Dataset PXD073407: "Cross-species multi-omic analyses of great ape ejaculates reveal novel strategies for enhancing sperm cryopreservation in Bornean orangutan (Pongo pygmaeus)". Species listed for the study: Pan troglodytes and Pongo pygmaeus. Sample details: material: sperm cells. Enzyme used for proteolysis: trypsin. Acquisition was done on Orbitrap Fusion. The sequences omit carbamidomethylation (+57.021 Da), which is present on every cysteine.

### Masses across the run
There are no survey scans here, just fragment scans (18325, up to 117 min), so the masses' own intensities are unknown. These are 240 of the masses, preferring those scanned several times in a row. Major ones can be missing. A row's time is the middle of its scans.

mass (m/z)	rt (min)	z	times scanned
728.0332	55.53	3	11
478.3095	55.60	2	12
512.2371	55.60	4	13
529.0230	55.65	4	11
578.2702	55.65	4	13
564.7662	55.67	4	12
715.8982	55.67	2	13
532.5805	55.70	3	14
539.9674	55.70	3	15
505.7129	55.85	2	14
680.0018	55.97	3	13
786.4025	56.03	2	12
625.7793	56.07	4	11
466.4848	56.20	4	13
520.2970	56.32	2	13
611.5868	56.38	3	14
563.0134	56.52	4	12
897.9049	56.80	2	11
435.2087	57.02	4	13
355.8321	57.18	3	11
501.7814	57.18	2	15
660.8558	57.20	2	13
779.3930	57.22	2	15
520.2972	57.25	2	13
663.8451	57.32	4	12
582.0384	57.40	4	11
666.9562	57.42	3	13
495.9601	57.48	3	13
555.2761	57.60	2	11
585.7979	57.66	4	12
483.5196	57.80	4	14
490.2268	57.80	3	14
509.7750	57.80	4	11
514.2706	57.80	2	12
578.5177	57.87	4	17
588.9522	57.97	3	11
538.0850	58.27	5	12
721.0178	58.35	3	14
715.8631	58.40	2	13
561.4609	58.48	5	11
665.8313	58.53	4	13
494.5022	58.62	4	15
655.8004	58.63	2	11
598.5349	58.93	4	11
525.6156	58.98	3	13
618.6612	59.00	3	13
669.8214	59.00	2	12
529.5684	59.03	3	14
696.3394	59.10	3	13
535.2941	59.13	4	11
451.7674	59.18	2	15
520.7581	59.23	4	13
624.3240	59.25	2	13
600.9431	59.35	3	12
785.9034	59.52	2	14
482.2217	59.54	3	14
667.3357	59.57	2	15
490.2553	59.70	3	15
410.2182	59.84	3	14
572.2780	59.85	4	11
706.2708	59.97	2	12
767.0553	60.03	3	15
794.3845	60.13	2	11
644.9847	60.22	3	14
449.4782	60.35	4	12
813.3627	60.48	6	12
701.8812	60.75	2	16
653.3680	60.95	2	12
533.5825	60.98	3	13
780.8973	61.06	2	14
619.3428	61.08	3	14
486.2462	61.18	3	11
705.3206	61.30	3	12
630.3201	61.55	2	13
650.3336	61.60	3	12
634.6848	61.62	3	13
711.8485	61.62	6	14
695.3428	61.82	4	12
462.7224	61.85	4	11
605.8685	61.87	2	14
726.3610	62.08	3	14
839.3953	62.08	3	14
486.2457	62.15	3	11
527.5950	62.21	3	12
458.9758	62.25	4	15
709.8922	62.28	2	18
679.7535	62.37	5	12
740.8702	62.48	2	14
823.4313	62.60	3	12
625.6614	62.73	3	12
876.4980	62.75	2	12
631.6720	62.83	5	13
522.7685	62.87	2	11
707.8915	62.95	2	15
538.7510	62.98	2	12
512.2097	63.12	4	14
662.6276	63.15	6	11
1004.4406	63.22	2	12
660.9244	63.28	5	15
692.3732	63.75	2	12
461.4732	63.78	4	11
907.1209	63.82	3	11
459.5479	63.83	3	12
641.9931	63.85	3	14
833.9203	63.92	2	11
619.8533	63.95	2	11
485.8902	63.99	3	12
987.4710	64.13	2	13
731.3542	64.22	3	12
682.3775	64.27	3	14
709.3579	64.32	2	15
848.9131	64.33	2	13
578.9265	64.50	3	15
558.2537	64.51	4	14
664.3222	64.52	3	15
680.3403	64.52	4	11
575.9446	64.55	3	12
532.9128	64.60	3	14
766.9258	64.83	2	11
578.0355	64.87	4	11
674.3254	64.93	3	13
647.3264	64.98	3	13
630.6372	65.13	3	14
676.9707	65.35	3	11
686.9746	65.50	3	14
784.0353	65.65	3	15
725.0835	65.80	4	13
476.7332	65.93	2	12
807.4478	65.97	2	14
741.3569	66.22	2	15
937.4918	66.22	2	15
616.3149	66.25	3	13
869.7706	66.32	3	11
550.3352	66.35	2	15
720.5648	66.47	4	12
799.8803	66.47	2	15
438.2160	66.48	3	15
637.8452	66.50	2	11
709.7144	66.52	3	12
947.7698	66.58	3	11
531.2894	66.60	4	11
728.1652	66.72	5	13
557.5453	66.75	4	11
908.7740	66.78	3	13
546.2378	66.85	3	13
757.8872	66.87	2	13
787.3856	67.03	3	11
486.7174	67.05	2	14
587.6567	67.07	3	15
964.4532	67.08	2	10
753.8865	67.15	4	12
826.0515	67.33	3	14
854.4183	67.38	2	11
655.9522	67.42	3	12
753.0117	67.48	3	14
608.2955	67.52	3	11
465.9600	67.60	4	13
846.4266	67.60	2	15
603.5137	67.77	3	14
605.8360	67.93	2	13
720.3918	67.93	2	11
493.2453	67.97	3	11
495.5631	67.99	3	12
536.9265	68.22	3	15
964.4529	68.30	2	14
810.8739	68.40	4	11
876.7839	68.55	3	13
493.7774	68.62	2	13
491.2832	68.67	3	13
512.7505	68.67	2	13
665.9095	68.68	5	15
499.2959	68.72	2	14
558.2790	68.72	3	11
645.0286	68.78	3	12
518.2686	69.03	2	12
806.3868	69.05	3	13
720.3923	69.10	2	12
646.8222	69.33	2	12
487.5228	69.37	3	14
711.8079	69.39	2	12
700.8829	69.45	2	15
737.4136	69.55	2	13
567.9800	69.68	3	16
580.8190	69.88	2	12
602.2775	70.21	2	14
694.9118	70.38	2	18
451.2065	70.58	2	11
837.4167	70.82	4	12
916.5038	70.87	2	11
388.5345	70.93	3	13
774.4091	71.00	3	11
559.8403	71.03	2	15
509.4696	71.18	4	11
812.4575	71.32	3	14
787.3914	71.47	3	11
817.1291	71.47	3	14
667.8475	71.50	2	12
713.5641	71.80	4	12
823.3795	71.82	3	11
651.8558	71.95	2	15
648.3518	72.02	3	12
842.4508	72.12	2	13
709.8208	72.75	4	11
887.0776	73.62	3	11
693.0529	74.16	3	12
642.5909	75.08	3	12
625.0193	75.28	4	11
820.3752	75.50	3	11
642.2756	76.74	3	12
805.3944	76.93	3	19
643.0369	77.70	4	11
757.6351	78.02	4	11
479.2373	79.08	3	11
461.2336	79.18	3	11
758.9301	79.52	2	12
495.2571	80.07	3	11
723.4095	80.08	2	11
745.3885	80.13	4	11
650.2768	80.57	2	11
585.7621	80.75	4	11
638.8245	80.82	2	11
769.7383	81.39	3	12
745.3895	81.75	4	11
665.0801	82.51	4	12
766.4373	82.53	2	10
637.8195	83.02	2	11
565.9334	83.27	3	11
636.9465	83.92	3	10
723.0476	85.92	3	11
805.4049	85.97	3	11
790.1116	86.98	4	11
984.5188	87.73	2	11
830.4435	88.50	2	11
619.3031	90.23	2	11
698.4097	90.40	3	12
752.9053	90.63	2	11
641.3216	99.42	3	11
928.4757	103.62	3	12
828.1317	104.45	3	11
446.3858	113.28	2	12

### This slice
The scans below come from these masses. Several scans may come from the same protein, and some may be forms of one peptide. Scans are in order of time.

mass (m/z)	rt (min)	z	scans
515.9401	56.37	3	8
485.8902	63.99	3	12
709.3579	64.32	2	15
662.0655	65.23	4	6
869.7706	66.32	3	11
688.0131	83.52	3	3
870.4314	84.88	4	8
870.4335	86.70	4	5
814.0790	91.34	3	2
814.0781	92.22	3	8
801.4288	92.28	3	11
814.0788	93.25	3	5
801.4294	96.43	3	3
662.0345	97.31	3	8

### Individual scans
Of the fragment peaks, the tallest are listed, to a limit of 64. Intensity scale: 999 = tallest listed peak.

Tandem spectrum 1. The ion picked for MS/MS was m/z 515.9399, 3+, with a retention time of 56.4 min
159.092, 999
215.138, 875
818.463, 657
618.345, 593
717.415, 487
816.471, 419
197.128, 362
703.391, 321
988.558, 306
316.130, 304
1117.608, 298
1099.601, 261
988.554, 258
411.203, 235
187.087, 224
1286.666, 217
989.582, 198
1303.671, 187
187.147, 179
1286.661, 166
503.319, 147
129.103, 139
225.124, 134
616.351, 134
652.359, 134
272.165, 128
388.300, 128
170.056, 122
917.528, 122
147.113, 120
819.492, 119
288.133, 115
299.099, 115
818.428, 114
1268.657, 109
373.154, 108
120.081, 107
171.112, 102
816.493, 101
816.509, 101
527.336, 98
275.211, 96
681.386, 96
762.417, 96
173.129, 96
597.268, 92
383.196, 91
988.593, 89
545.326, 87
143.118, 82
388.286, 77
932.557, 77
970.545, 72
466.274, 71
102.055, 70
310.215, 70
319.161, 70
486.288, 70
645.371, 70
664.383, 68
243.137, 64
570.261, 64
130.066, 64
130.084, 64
Peak assignments:
* 147.113 = y1 +K
* 275.211 = y2 +K
* 388.286 = y3 +I
* 503.319 = y4 +D
* 618.345 = y5 +D
* 717.415 = y6 +V
* 818.463 = y7 +T
* 466.274 = y8^2 +L
* 988.558 = y9 +G
* 1117.608 = y10 +E
* 1303.671 = y11 +W
* 652.359 = y11^2
* 243.137 = b2 +EL
* 129.103 = y1-H2O
* 486.288 = y4-NH3
* 970.545 = y9-H2O
* 1099.601 = y10-H2O
* 1286.661 = y11-NH3
* 225.124 = b2-H2O
* 411.203 = b3-H2O
* 597.268 = b5-H2O
* 102.055 = a1
* 215.138 = a2
* 143.118 = int. GL-CO
* 171.112 = int. GL
* 288.133 = int. WE-CO
* 316.130 = int. WE
* 159.092 = immonium W
Proposed sequence: ELWEGLTVDDIKK (0.99)
Source protein: Succinyl-CoA:3-ketoacid-coenzyme A transferase (G2HGY4)

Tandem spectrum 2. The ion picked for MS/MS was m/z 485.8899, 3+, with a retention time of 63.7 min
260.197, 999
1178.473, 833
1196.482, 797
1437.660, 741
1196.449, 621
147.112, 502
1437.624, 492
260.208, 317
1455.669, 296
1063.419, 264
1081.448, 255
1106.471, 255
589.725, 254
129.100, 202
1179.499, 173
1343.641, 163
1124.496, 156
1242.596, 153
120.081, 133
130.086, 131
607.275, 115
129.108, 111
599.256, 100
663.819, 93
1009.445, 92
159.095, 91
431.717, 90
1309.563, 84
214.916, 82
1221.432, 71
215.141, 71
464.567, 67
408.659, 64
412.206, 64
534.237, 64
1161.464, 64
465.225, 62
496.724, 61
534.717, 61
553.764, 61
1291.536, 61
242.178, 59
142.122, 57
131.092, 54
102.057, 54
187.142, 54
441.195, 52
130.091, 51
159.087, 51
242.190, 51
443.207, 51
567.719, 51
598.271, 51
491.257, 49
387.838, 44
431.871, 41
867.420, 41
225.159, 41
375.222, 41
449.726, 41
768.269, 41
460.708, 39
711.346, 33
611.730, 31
Peak assignments:
* 147.112 = y1 +K
* 260.197 = y2 +I
* 375.222 = y3 +D
* 607.275 = y10^2
* 663.819 = y11^2 +L
* 1081.448 = b9
* 1196.482 = b10 +D
* 1309.563 = b11 +I
* 130.086 = y1-NH3
* 1009.445 = y9-H2O
* 598.271 = y10-H2O^2
* 1178.473 = b10-H2O
* 1291.536 = b11-H2O
* 102.057 = a1
* 215.141 = a2
* 1455.669 = prec
Proposed sequence: ELWEGLTVDDIK + a calcium ion in place of two protons (+37.947 Da) (site open) (0.30); or something unlisted (0.70)
Source protein: Succinyl-CoA:3-ketoacid-coenzyme A transferase (G2HGY4), if the peptide is right

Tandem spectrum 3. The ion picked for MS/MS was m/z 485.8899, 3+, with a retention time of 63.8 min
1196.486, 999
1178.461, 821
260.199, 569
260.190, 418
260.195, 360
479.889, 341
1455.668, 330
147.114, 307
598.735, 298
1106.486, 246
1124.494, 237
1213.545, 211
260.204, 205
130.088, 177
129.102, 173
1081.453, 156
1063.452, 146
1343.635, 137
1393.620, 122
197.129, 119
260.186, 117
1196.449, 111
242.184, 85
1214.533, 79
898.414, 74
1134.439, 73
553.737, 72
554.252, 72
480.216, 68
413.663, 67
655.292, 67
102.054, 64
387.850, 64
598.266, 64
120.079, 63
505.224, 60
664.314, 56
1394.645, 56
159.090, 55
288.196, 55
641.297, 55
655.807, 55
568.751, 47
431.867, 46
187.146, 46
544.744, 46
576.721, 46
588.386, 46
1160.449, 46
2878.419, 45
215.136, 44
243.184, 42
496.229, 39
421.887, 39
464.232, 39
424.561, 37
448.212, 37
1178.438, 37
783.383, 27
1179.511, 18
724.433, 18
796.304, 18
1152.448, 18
Peak assignments: -
Proposed sequence: no confident match

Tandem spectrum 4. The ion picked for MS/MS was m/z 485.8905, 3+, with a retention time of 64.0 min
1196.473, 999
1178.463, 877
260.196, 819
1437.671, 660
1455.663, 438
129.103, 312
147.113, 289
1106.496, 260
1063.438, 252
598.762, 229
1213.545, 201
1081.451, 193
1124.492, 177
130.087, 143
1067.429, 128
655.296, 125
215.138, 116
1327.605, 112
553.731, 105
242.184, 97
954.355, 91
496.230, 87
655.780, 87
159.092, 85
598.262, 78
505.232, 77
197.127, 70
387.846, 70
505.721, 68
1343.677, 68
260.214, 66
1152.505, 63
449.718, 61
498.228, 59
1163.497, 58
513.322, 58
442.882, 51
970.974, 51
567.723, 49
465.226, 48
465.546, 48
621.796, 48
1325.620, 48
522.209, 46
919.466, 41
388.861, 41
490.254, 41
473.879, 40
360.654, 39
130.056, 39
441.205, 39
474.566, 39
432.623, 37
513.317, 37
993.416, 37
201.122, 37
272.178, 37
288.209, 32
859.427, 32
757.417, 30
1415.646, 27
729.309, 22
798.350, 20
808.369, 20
Peak assignments: -
Proposed sequence: no peptide assigned

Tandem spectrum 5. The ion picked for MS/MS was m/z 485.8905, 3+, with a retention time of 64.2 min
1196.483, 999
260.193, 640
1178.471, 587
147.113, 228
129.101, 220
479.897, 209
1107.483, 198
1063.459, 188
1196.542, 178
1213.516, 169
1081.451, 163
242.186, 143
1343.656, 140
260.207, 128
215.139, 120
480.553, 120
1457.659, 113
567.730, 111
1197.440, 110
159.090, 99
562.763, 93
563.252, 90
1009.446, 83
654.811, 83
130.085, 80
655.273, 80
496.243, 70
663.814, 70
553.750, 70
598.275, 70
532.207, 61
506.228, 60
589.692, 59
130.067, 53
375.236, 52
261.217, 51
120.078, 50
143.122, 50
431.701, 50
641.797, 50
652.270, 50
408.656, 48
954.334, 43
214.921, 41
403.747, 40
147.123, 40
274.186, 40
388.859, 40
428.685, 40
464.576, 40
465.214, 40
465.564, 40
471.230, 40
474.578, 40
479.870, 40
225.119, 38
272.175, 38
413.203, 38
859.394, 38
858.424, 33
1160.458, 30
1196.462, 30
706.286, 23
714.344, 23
Peak assignments: -
Proposed sequence: no peptide assigned

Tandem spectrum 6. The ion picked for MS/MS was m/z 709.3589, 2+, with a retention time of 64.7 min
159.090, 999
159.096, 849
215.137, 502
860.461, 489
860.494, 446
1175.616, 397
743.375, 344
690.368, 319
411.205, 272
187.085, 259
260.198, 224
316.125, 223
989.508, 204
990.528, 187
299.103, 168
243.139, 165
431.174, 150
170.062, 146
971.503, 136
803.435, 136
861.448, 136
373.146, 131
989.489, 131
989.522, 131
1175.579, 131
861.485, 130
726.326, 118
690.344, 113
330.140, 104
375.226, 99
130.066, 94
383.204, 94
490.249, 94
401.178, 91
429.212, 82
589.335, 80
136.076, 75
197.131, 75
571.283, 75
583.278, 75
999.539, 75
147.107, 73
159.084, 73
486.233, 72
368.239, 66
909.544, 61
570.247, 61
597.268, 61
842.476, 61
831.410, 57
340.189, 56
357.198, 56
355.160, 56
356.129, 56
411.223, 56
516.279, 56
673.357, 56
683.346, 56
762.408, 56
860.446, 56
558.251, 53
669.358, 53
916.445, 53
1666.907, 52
Compared with scan 1, this peptide measures about 128.09 Da lighter. Shared peaks include scan 1's b2. Moved by the same mass: that scan's y3 to 260.198 (y2 here), y4 to 375.226 (y3 here), y5 to 490.249 (y4 here), y7 to 690.368 (y6 here), y9 to 860.461 (y8 here).
Peak assignments:
* 260.198 = y2 +IK
* 375.226 = y3 +D
* 490.249 = y4 +D
* 690.368 = y6 +TV
* 860.461 = y8 +GL
* 989.522 = y9 +E
* 1175.579 = y10 +W
* 243.139 = b2 +EL
* 429.212 = b3 +W
* 558.251 = b4 +E
* 842.476 = y8-H2O
* 971.503 = y9-H2O
* 411.205 = b3-H2O
* 597.268 = b5-H2O
* 215.137 = a2
* 431.174 = int. TVDD
* 486.233 = int. LWEG
* 159.090 = immonium W
Proposed sequence: ELWEGLTVDDIK (0.99)
Source protein: Succinyl-CoA:3-ketoacid-coenzyme A transferase (G2HGY4)

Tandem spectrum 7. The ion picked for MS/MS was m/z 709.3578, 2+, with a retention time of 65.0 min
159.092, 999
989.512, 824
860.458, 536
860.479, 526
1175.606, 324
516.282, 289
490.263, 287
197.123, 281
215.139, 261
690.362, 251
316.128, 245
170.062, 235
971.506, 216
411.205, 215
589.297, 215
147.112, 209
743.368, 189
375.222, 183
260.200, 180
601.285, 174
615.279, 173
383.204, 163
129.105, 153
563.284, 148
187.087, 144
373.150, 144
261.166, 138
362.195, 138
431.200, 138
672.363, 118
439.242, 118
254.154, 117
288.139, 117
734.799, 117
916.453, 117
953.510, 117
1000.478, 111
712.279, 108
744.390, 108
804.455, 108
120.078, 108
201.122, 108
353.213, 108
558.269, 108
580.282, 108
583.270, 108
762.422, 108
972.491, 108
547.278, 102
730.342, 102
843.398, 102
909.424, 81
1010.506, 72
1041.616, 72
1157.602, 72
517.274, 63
Same precursor as scan 6 and at about the same time. Shared peaks include scan 6's y2, y3, y6, y8 and y9.
Peak assignments:
* 147.112 = y1 +K
* 260.200 = y2 +I
* 375.222 = y3 +D
* 690.362 = y6 +TVD
* 860.479 = y8 +GL
* 989.512 = y9 +E
* 1175.606 = y10 +W
* 615.279 = b5
* 672.363 = y6-H2O
* 971.506 = y9-H2O
* 972.491 = y9-NH3
* 1157.602 = y10-H2O
* 411.205 = b3-H2O
* 215.139 = a2
* 201.122 = int. TV
* 316.128 = int. WE
* 373.150 = int. WEG
* 159.092 = immonium W
Proposed sequence: ELWEGLTVDDIK (0.99)
Source protein: Succinyl-CoA:3-ketoacid-coenzyme A transferase (G2HGY4)

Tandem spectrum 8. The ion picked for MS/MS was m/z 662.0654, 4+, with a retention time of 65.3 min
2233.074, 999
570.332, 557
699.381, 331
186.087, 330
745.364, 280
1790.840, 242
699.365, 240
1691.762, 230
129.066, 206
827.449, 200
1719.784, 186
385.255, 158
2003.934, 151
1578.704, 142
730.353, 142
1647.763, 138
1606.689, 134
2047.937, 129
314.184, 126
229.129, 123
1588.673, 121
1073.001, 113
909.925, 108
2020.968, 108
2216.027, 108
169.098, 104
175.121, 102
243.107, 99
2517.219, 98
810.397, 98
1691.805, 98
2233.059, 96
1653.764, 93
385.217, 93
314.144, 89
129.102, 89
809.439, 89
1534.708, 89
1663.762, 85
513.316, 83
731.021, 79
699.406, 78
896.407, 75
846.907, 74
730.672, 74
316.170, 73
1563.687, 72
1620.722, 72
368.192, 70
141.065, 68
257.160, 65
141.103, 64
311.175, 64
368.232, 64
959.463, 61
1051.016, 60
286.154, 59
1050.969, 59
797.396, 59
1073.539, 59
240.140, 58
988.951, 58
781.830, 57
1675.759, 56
Peak assignments: -
Proposed sequence: unidentified

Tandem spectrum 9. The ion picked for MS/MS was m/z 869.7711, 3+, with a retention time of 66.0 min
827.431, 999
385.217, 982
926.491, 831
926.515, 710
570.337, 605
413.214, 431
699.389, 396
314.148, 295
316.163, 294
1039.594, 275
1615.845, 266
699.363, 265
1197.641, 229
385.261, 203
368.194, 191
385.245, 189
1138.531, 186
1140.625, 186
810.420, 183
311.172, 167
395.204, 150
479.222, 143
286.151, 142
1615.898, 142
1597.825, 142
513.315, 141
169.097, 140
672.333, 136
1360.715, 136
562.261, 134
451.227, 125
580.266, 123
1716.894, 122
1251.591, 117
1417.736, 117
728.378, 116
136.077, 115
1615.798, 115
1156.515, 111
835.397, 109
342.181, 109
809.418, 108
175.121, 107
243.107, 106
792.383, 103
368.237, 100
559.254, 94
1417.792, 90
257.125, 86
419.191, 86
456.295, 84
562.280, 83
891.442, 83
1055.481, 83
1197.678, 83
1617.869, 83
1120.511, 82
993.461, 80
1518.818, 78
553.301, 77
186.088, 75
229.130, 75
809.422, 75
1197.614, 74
Peak assignments:
* 175.121 = y1 +R
* 385.261 = y3 +PI
* 456.295 = y4 +A
* 513.315 = y5 +G
* 570.337 = y6 +G
* 699.389 = y7 +E
* 827.431 = y8 +Q
* 926.515 = y9 +V
* 1039.594 = y10 +L
* 1140.625 = y11 +T
* 1197.641 = y12 +G
* 1360.715 = y13 +Y
* 1417.736 = y14 +G
* 1518.818 = y15 +T
* 1615.845 = y16 +P
* 1716.894 = y17 +T
* 186.088 = b3 +AGG
* 257.125 = b4 +A
* 314.148 = b5 +G
* 413.214 = b6 +V
* 728.378 = b9 +PAF
* 891.442 = b10 +Y
* 553.301 = y6-NH3
* 809.422 = y8-H2O
* 810.420 = y8-NH3
* 1597.825 = y16-H2O
* 395.204 = b6-H2O
* 229.130 = a4
* 286.151 = a5
* 169.097 = int. PA
* 419.191 = int. PTGY
* 136.077 = immonium Y
Proposed sequence: AGGAGVPAFYTPTGYGTLVQEGGAPIR (0.99)
Source protein: Succinyl-CoA:3-ketoacid-coenzyme A transferase (G2HGY4)

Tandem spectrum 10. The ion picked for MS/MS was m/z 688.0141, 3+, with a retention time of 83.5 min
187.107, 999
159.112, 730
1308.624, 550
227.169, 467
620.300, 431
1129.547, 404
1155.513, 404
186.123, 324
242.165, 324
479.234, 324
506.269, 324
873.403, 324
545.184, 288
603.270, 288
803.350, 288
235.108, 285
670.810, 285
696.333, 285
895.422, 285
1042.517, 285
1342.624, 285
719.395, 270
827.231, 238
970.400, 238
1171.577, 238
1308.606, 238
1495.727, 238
Peak assignments:
* 506.269 = y4
* 620.300 = y5 +N
* 895.422 = y7 +FQ
* 1042.517 = y8 +F
* 1308.606 = y10 +HE
* 187.107 = b2 +SV
* 603.270 = y5-NH3
* 873.403 = y14-NH3^2
* 159.112 = a2
Proposed sequence: SVIQNVLHEFFQNPDFK (0.90)
Source protein: EFCAB5 isoform 5 (EFCAB5, A0A6D2Y5F4)

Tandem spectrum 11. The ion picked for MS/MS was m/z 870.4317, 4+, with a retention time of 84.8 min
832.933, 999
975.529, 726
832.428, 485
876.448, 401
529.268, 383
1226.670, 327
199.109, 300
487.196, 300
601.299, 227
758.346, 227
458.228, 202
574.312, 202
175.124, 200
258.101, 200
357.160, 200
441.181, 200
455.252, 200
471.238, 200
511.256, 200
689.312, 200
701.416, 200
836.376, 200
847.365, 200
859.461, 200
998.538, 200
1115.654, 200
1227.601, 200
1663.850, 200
Peak assignments:
* 876.448 = y7
* 975.529 = y8 +V
* 1663.850 = y14
* 832.428 = y14^2
* 458.228 = b5
* 529.268 = b6 +A
* 1227.601 = b12
* 511.256 = b6-H2O
Proposed sequence: AADVTAVEVEEIVDVGAFPPEDIHVPNIYVDR (0.60); or something unlisted (0.40)
Source protein: Succinyl-CoA:3-ketoacid-coenzyme A transferase (G2HGY4), if the peptide is right

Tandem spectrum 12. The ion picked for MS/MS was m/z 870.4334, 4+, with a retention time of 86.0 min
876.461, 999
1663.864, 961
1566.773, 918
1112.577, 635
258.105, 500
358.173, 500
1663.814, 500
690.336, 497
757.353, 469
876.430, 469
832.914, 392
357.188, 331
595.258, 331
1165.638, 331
Peak assignments:
* 876.461 = y7
* 1112.577 = y9 +HV
* 1566.773 = y13
* 1663.864 = y14 +P
* 258.105 = b3 +AAD
* 757.353 = b8
Proposed sequence: AADVTAVEVEEIVDVGAFPPEDIHVPNIYVDR (0.60); or something unlisted (0.40)
Source protein: Succinyl-CoA:3-ketoacid-coenzyme A transferase (G2HGY4), if the peptide is right

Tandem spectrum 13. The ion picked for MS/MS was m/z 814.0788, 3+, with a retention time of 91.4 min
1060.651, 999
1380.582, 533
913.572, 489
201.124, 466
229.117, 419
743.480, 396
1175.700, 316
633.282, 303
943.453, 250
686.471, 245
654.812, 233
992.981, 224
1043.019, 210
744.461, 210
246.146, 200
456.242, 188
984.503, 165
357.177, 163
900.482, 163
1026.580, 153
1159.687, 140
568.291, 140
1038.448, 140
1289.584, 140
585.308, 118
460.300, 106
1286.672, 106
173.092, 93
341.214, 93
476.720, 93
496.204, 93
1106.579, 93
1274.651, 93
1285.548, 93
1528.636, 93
Peak assignments:
* 743.480 = y7
* 913.572 = y9 +GL
* 1060.651 = y10 +F
* 1175.700 = y11 +D
* 943.453 = y18^2
* 1106.579 = y21^2 +QVV
* 229.117 = b2 +DL
* 357.177 = b3 +Q
* 456.242 = b4 +V
* 1380.582 = b13
* 984.503 = y19-NH3^2
* 201.124 = a2
* 173.092 = int. AT
Proposed sequence: DLQVVSSNVGVEDFGLGLLLATR + a calcium ion in place of two protons (+37.947 Da) (site open) (0.40); or something unlisted (0.60)
Source protein: Succinyl-CoA:3-ketoacid-coenzyme A transferase (G2HGY4), if the peptide is right

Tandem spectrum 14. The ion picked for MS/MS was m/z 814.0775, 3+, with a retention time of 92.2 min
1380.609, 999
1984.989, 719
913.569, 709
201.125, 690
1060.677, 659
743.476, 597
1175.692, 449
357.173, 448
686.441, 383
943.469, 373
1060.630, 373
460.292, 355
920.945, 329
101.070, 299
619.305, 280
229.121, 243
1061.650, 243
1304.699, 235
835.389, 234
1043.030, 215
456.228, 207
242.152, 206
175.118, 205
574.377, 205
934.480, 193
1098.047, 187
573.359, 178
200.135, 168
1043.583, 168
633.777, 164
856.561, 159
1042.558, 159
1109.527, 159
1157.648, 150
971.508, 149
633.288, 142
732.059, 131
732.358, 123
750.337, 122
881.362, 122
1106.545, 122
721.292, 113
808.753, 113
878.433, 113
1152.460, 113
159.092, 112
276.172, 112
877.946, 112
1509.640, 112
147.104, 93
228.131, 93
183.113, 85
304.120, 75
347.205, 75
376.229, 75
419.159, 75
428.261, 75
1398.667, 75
Peak assignments: -
Proposed sequence: none found

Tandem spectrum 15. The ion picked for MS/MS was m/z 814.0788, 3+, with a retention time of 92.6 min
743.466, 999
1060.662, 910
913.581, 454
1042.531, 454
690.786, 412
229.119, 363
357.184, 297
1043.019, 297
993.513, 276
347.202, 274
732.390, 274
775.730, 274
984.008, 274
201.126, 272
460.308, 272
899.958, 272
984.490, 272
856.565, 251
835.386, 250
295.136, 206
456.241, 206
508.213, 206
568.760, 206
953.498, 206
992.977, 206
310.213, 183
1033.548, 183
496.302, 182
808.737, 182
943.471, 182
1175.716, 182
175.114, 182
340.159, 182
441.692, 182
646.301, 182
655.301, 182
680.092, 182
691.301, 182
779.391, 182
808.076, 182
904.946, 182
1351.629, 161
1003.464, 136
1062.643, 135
Peak assignments:
* 347.202 = y3 +ATR
* 743.466 = y7
* 856.565 = y8 +L
* 913.581 = y9 +G
* 1060.662 = y10 +F
* 899.958 = y17^2
* 943.471 = y18^2 +S
* 1042.531 = y20^2 +VV
* 229.119 = b2 +DL
* 357.184 = b3 +Q
* 456.241 = b4 +V
* 984.008 = y19-H2O^2
* 984.490 = y19-NH3^2
* 1033.548 = y20-H2O^2
* 201.126 = a2
* 808.076 = prec-H2O^3
Proposed sequence: DLQVVSSNVGVEDFGLGLLLATR plus a potassium ion in place of a proton (+37.956 Da), site not determined (0.40); or something unlisted (0.60)
Source protein: Succinyl-CoA:3-ketoacid-coenzyme A transferase (G2HGY4), if the peptide is right

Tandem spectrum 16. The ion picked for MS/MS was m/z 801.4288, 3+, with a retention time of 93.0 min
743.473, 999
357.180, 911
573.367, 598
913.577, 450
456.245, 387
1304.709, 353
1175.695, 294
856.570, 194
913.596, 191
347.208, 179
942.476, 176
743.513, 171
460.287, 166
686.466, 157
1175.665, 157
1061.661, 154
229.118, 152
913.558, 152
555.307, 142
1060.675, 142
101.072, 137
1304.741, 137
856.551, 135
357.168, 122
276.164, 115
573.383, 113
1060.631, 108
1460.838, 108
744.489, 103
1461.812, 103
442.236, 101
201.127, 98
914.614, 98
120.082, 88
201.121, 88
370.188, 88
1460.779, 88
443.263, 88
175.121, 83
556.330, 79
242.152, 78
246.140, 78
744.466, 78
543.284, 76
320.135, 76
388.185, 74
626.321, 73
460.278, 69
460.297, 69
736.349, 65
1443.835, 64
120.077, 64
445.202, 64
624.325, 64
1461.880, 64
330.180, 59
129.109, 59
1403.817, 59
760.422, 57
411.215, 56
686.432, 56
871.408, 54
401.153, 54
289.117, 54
Peak assignments:
* 175.121 = y1 +R
* 276.164 = y2 +T
* 347.208 = y3 +A
* 460.287 = y4 +L
* 573.367 = y5 +L
* 686.466 = y6 +L
* 743.473 = y7 +G
* 856.570 = y8 +L
* 913.577 = y9 +G
* 1060.631 = y10 +F
* 1175.665 = y11 +D
* 1304.709 = y12 +E
* 1403.817 = y13 +V
* 1460.838 = y14 +G
* 229.118 = b2 +DL
* 357.180 = b3 +Q
* 456.245 = b4 +V
* 555.307 = b5 +V
* 942.476 = b9
* 330.180 = y3-NH3
* 443.263 = y4-NH3
* 624.325 = b6-H2O
* 201.121 = a2
* 388.185 = int. VSSN
* 101.072 = immonium Q
* 120.082 = immonium F
Proposed sequence: DLQVVSSNVGVEDFGLGLLLATR (0.99)
Source protein: Succinyl-CoA:3-ketoacid-coenzyme A transferase (G2HGY4)

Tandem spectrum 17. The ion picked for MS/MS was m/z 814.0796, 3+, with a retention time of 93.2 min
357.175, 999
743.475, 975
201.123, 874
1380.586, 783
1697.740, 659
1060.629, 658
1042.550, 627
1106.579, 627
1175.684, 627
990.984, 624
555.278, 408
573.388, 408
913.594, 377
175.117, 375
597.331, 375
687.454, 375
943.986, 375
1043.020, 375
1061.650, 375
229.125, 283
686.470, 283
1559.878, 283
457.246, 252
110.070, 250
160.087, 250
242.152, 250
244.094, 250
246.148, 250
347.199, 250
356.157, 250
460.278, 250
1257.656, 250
Peak assignments:
* 175.117 = y1 +R
* 347.199 = y3 +AT
* 743.475 = y7
* 913.594 = y9 +GL
* 1175.684 = y11 +DF
* 1042.550 = y20^2
* 1106.579 = y21^2 +Q
* 357.175 = b3 +DLQ
* 1380.586 = b13
* 201.123 = a2
Proposed sequence: DLQVVSSNVGVEDFGLGLLLATR plus a potassium ion in place of a proton (+37.956 Da), site not determined (0.40); or something unlisted (0.60)
Source protein: Succinyl-CoA:3-ketoacid-coenzyme A transferase (G2HGY4), if the peptide is right

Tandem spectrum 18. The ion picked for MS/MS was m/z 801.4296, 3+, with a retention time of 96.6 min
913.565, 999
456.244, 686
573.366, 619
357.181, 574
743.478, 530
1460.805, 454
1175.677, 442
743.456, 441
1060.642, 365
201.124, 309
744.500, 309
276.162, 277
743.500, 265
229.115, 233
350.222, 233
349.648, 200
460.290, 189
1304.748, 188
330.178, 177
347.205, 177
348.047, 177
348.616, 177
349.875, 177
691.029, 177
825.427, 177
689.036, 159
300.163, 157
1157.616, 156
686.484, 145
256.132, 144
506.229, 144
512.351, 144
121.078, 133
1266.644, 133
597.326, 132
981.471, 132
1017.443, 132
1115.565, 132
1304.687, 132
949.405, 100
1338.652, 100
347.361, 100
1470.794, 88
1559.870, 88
The same precursor as scan 16, but 4 min later. Recurring here: scan 16's y2, y3, y4, y5, y7, y9, y10 and y11.
Peak assignments:
* 276.162 = y2 +TR
* 347.205 = y3 +A
* 460.290 = y4 +L
* 573.366 = y5 +L
* 743.478 = y7 +GL
* 913.565 = y9 +GL
* 1060.642 = y10 +F
* 1175.677 = y11 +D
* 1460.805 = y14 +GVE
* 1559.870 = y15 +V
* 229.115 = b2 +DL
* 357.181 = b3 +Q
* 456.244 = b4 +V
* 330.178 = y3-NH3
* 825.427 = b8-H2O
* 201.124 = a2
Proposed sequence: DLQVVSSNVGVEDFGLGLLLATR (0.99)
Source protein: Succinyl-CoA:3-ketoacid-coenzyme A transferase (G2HGY4)

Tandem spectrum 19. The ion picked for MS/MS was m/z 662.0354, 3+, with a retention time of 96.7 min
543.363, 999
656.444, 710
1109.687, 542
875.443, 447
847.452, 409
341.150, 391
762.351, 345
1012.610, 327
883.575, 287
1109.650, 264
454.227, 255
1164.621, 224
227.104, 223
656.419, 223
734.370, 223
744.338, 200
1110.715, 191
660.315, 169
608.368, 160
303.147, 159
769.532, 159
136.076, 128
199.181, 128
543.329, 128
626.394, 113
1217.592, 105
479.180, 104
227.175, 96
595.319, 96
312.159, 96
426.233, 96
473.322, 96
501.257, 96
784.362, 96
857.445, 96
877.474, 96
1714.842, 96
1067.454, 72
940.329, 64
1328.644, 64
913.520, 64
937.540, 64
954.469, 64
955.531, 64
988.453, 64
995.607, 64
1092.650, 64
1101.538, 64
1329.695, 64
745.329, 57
Peak assignments:
* 543.363 = y5
* 656.444 = y6 +I
* 769.532 = y7 +L
* 883.575 = y8 +N
* 1012.610 = y9 +E
* 1109.650 = y10 +P
* 762.351 = b8
* 875.443 = b9 +I
* 1101.538 = b11 +PE
* 1328.644 = b13 +NL
* 995.607 = y9-NH3
* 1092.650 = y10-NH3
* 744.338 = b8-H2O
* 857.445 = b9-H2O
* 954.469 = b10-H2O
* 847.452 = a9
* 199.181 = int. LI-CO
* 227.104 = int. PE
* 227.175 = int. LI
* 454.227 = int. IPEN
Proposed sequence: IGGFGLCGIPENLIAALLR (0.90)
Source protein: Succinyl-CoA:3-ketoacid-coenzyme A transferase (G2HGY4)

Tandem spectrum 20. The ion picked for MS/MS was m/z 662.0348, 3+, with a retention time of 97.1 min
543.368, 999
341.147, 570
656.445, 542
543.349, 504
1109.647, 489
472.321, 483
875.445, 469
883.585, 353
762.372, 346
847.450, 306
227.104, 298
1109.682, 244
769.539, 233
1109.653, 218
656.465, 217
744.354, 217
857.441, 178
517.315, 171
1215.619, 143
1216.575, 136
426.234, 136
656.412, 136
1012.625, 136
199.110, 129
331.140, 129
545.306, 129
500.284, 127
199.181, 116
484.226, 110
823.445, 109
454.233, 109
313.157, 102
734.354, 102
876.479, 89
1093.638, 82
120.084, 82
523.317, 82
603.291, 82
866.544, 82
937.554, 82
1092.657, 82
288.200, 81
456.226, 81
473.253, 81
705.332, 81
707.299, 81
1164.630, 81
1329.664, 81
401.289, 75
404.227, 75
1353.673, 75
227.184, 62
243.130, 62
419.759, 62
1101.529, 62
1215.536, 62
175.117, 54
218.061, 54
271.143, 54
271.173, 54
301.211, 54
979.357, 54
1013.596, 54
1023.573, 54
Same precursor as scan 19 and at about the same time. The peaks in common include that scan's b9, b11, y5, y6, y7, y8 and y9.
Peak assignments:
* 175.117 = y1 +R
* 288.200 = y2 +L
* 401.289 = y3 +L
* 472.321 = y4 +A
* 543.368 = y5 +A
* 656.445 = y6 +I
* 769.539 = y7 +L
* 883.585 = y8 +N
* 1012.625 = y9 +E
* 1109.682 = y10 +P
* 545.306 = b6
* 705.332 = b7 +C
* 762.372 = b8 +G
* 875.445 = b9 +I
* 1101.529 = b11 +PE
* 271.173 = y2-NH3
* 866.544 = y8-NH3
* 1092.657 = y10-NH3
* 744.354 = b8-H2O
* 857.441 = b9-H2O
* 517.315 = a6
* 847.450 = a9
* 199.110 = int. PE-CO
* 218.061 = int. CG
* 227.104 = int. PE
* 341.147 = int. PEN
* 454.233 = int. IPEN
Proposed sequence: IGGFGLCGIPENLIAALLR (0.99)
Source protein: Succinyl-CoA:3-ketoacid-coenzyme A transferase (G2HGY4)

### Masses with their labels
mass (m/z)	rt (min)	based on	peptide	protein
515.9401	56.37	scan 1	ELWEGLTVDDIKK	Succinyl-CoA:3-ketoacid-coenzyme A transferase (G2HGY4)
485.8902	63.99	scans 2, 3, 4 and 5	ELWEGLTVDDIK plus a calcium ion in place of two protons (+37.947 Da), site not determined (only a guess)	Succinyl-CoA:3-ketoacid-coenzyme A transferase (G2HGY4), if the peptide is right
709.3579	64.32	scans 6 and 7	ELWEGLTVDDIK	Succinyl-CoA:3-ketoacid-coenzyme A transferase (G2HGY4)
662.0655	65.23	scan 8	unlabelled	-
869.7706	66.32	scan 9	AGGAGVPAFYTPTGYGTLVQEGGAPIR	Succinyl-CoA:3-ketoacid-coenzyme A transferase (G2HGY4)
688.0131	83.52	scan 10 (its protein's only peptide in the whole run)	SVIQNVLHEFFQNPDFK	EFCAB5 (rests on one peptide)
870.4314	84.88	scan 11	AADVTAVEVEEIVDVGAFPPEDIHVPNIYVDR (uncertain)	Succinyl-CoA:3-ketoacid-coenzyme A transferase (G2HGY4), if the peptide is right
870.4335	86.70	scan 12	AADVTAVEVEEIVDVGAFPPEDIHVPNIYVDR (uncertain)	Succinyl-CoA:3-ketoacid-coenzyme A transferase (G2HGY4), if the peptide is right
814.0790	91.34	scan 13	DLQVVSSNVGVEDFGLGLLLATR, carrying a calcium ion in place of two protons (+37.947 Da) at an undetermined site (only a guess)	Succinyl-CoA:3-ketoacid-coenzyme A transferase (G2HGY4), if the peptide is right
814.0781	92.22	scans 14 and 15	DLQVVSSNVGVEDFGLGLLLATR plus a potassium ion in place of a proton (+37.956 Da), site not determined (only a guess)	Succinyl-CoA:3-ketoacid-coenzyme A transferase (G2HGY4), if the peptide is right
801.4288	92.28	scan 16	DLQVVSSNVGVEDFGLGLLLATR	Succinyl-CoA:3-ketoacid-coenzyme A transferase (G2HGY4)
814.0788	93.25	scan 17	DLQVVSSNVGVEDFGLGLLLATR and a potassium ion in place of a proton (+37.956 Da), position not fixed by the fragments (only a guess)	Succinyl-CoA:3-ketoacid-coenzyme A transferase (G2HGY4), if the peptide is right
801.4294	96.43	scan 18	DLQVVSSNVGVEDFGLGLLLATR	Succinyl-CoA:3-ketoacid-coenzyme A transferase (G2HGY4)
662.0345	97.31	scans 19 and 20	IGGFGLCGIPENLIAALLR	Succinyl-CoA:3-ketoacid-coenzyme A transferase (G2HGY4)

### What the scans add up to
- Scans 1, 6, 7, 9, 16, 18, 19 and 20: 5 peptides of Succinyl-CoA:3-ketoacid-coenzyme A transferase (G2HGY4). These scans cover residues 61-79, 84-106, 147-173 and 485-497 of its 517 residues. Scans 2, 11, 12, 13, 15 and 17 may belong here too.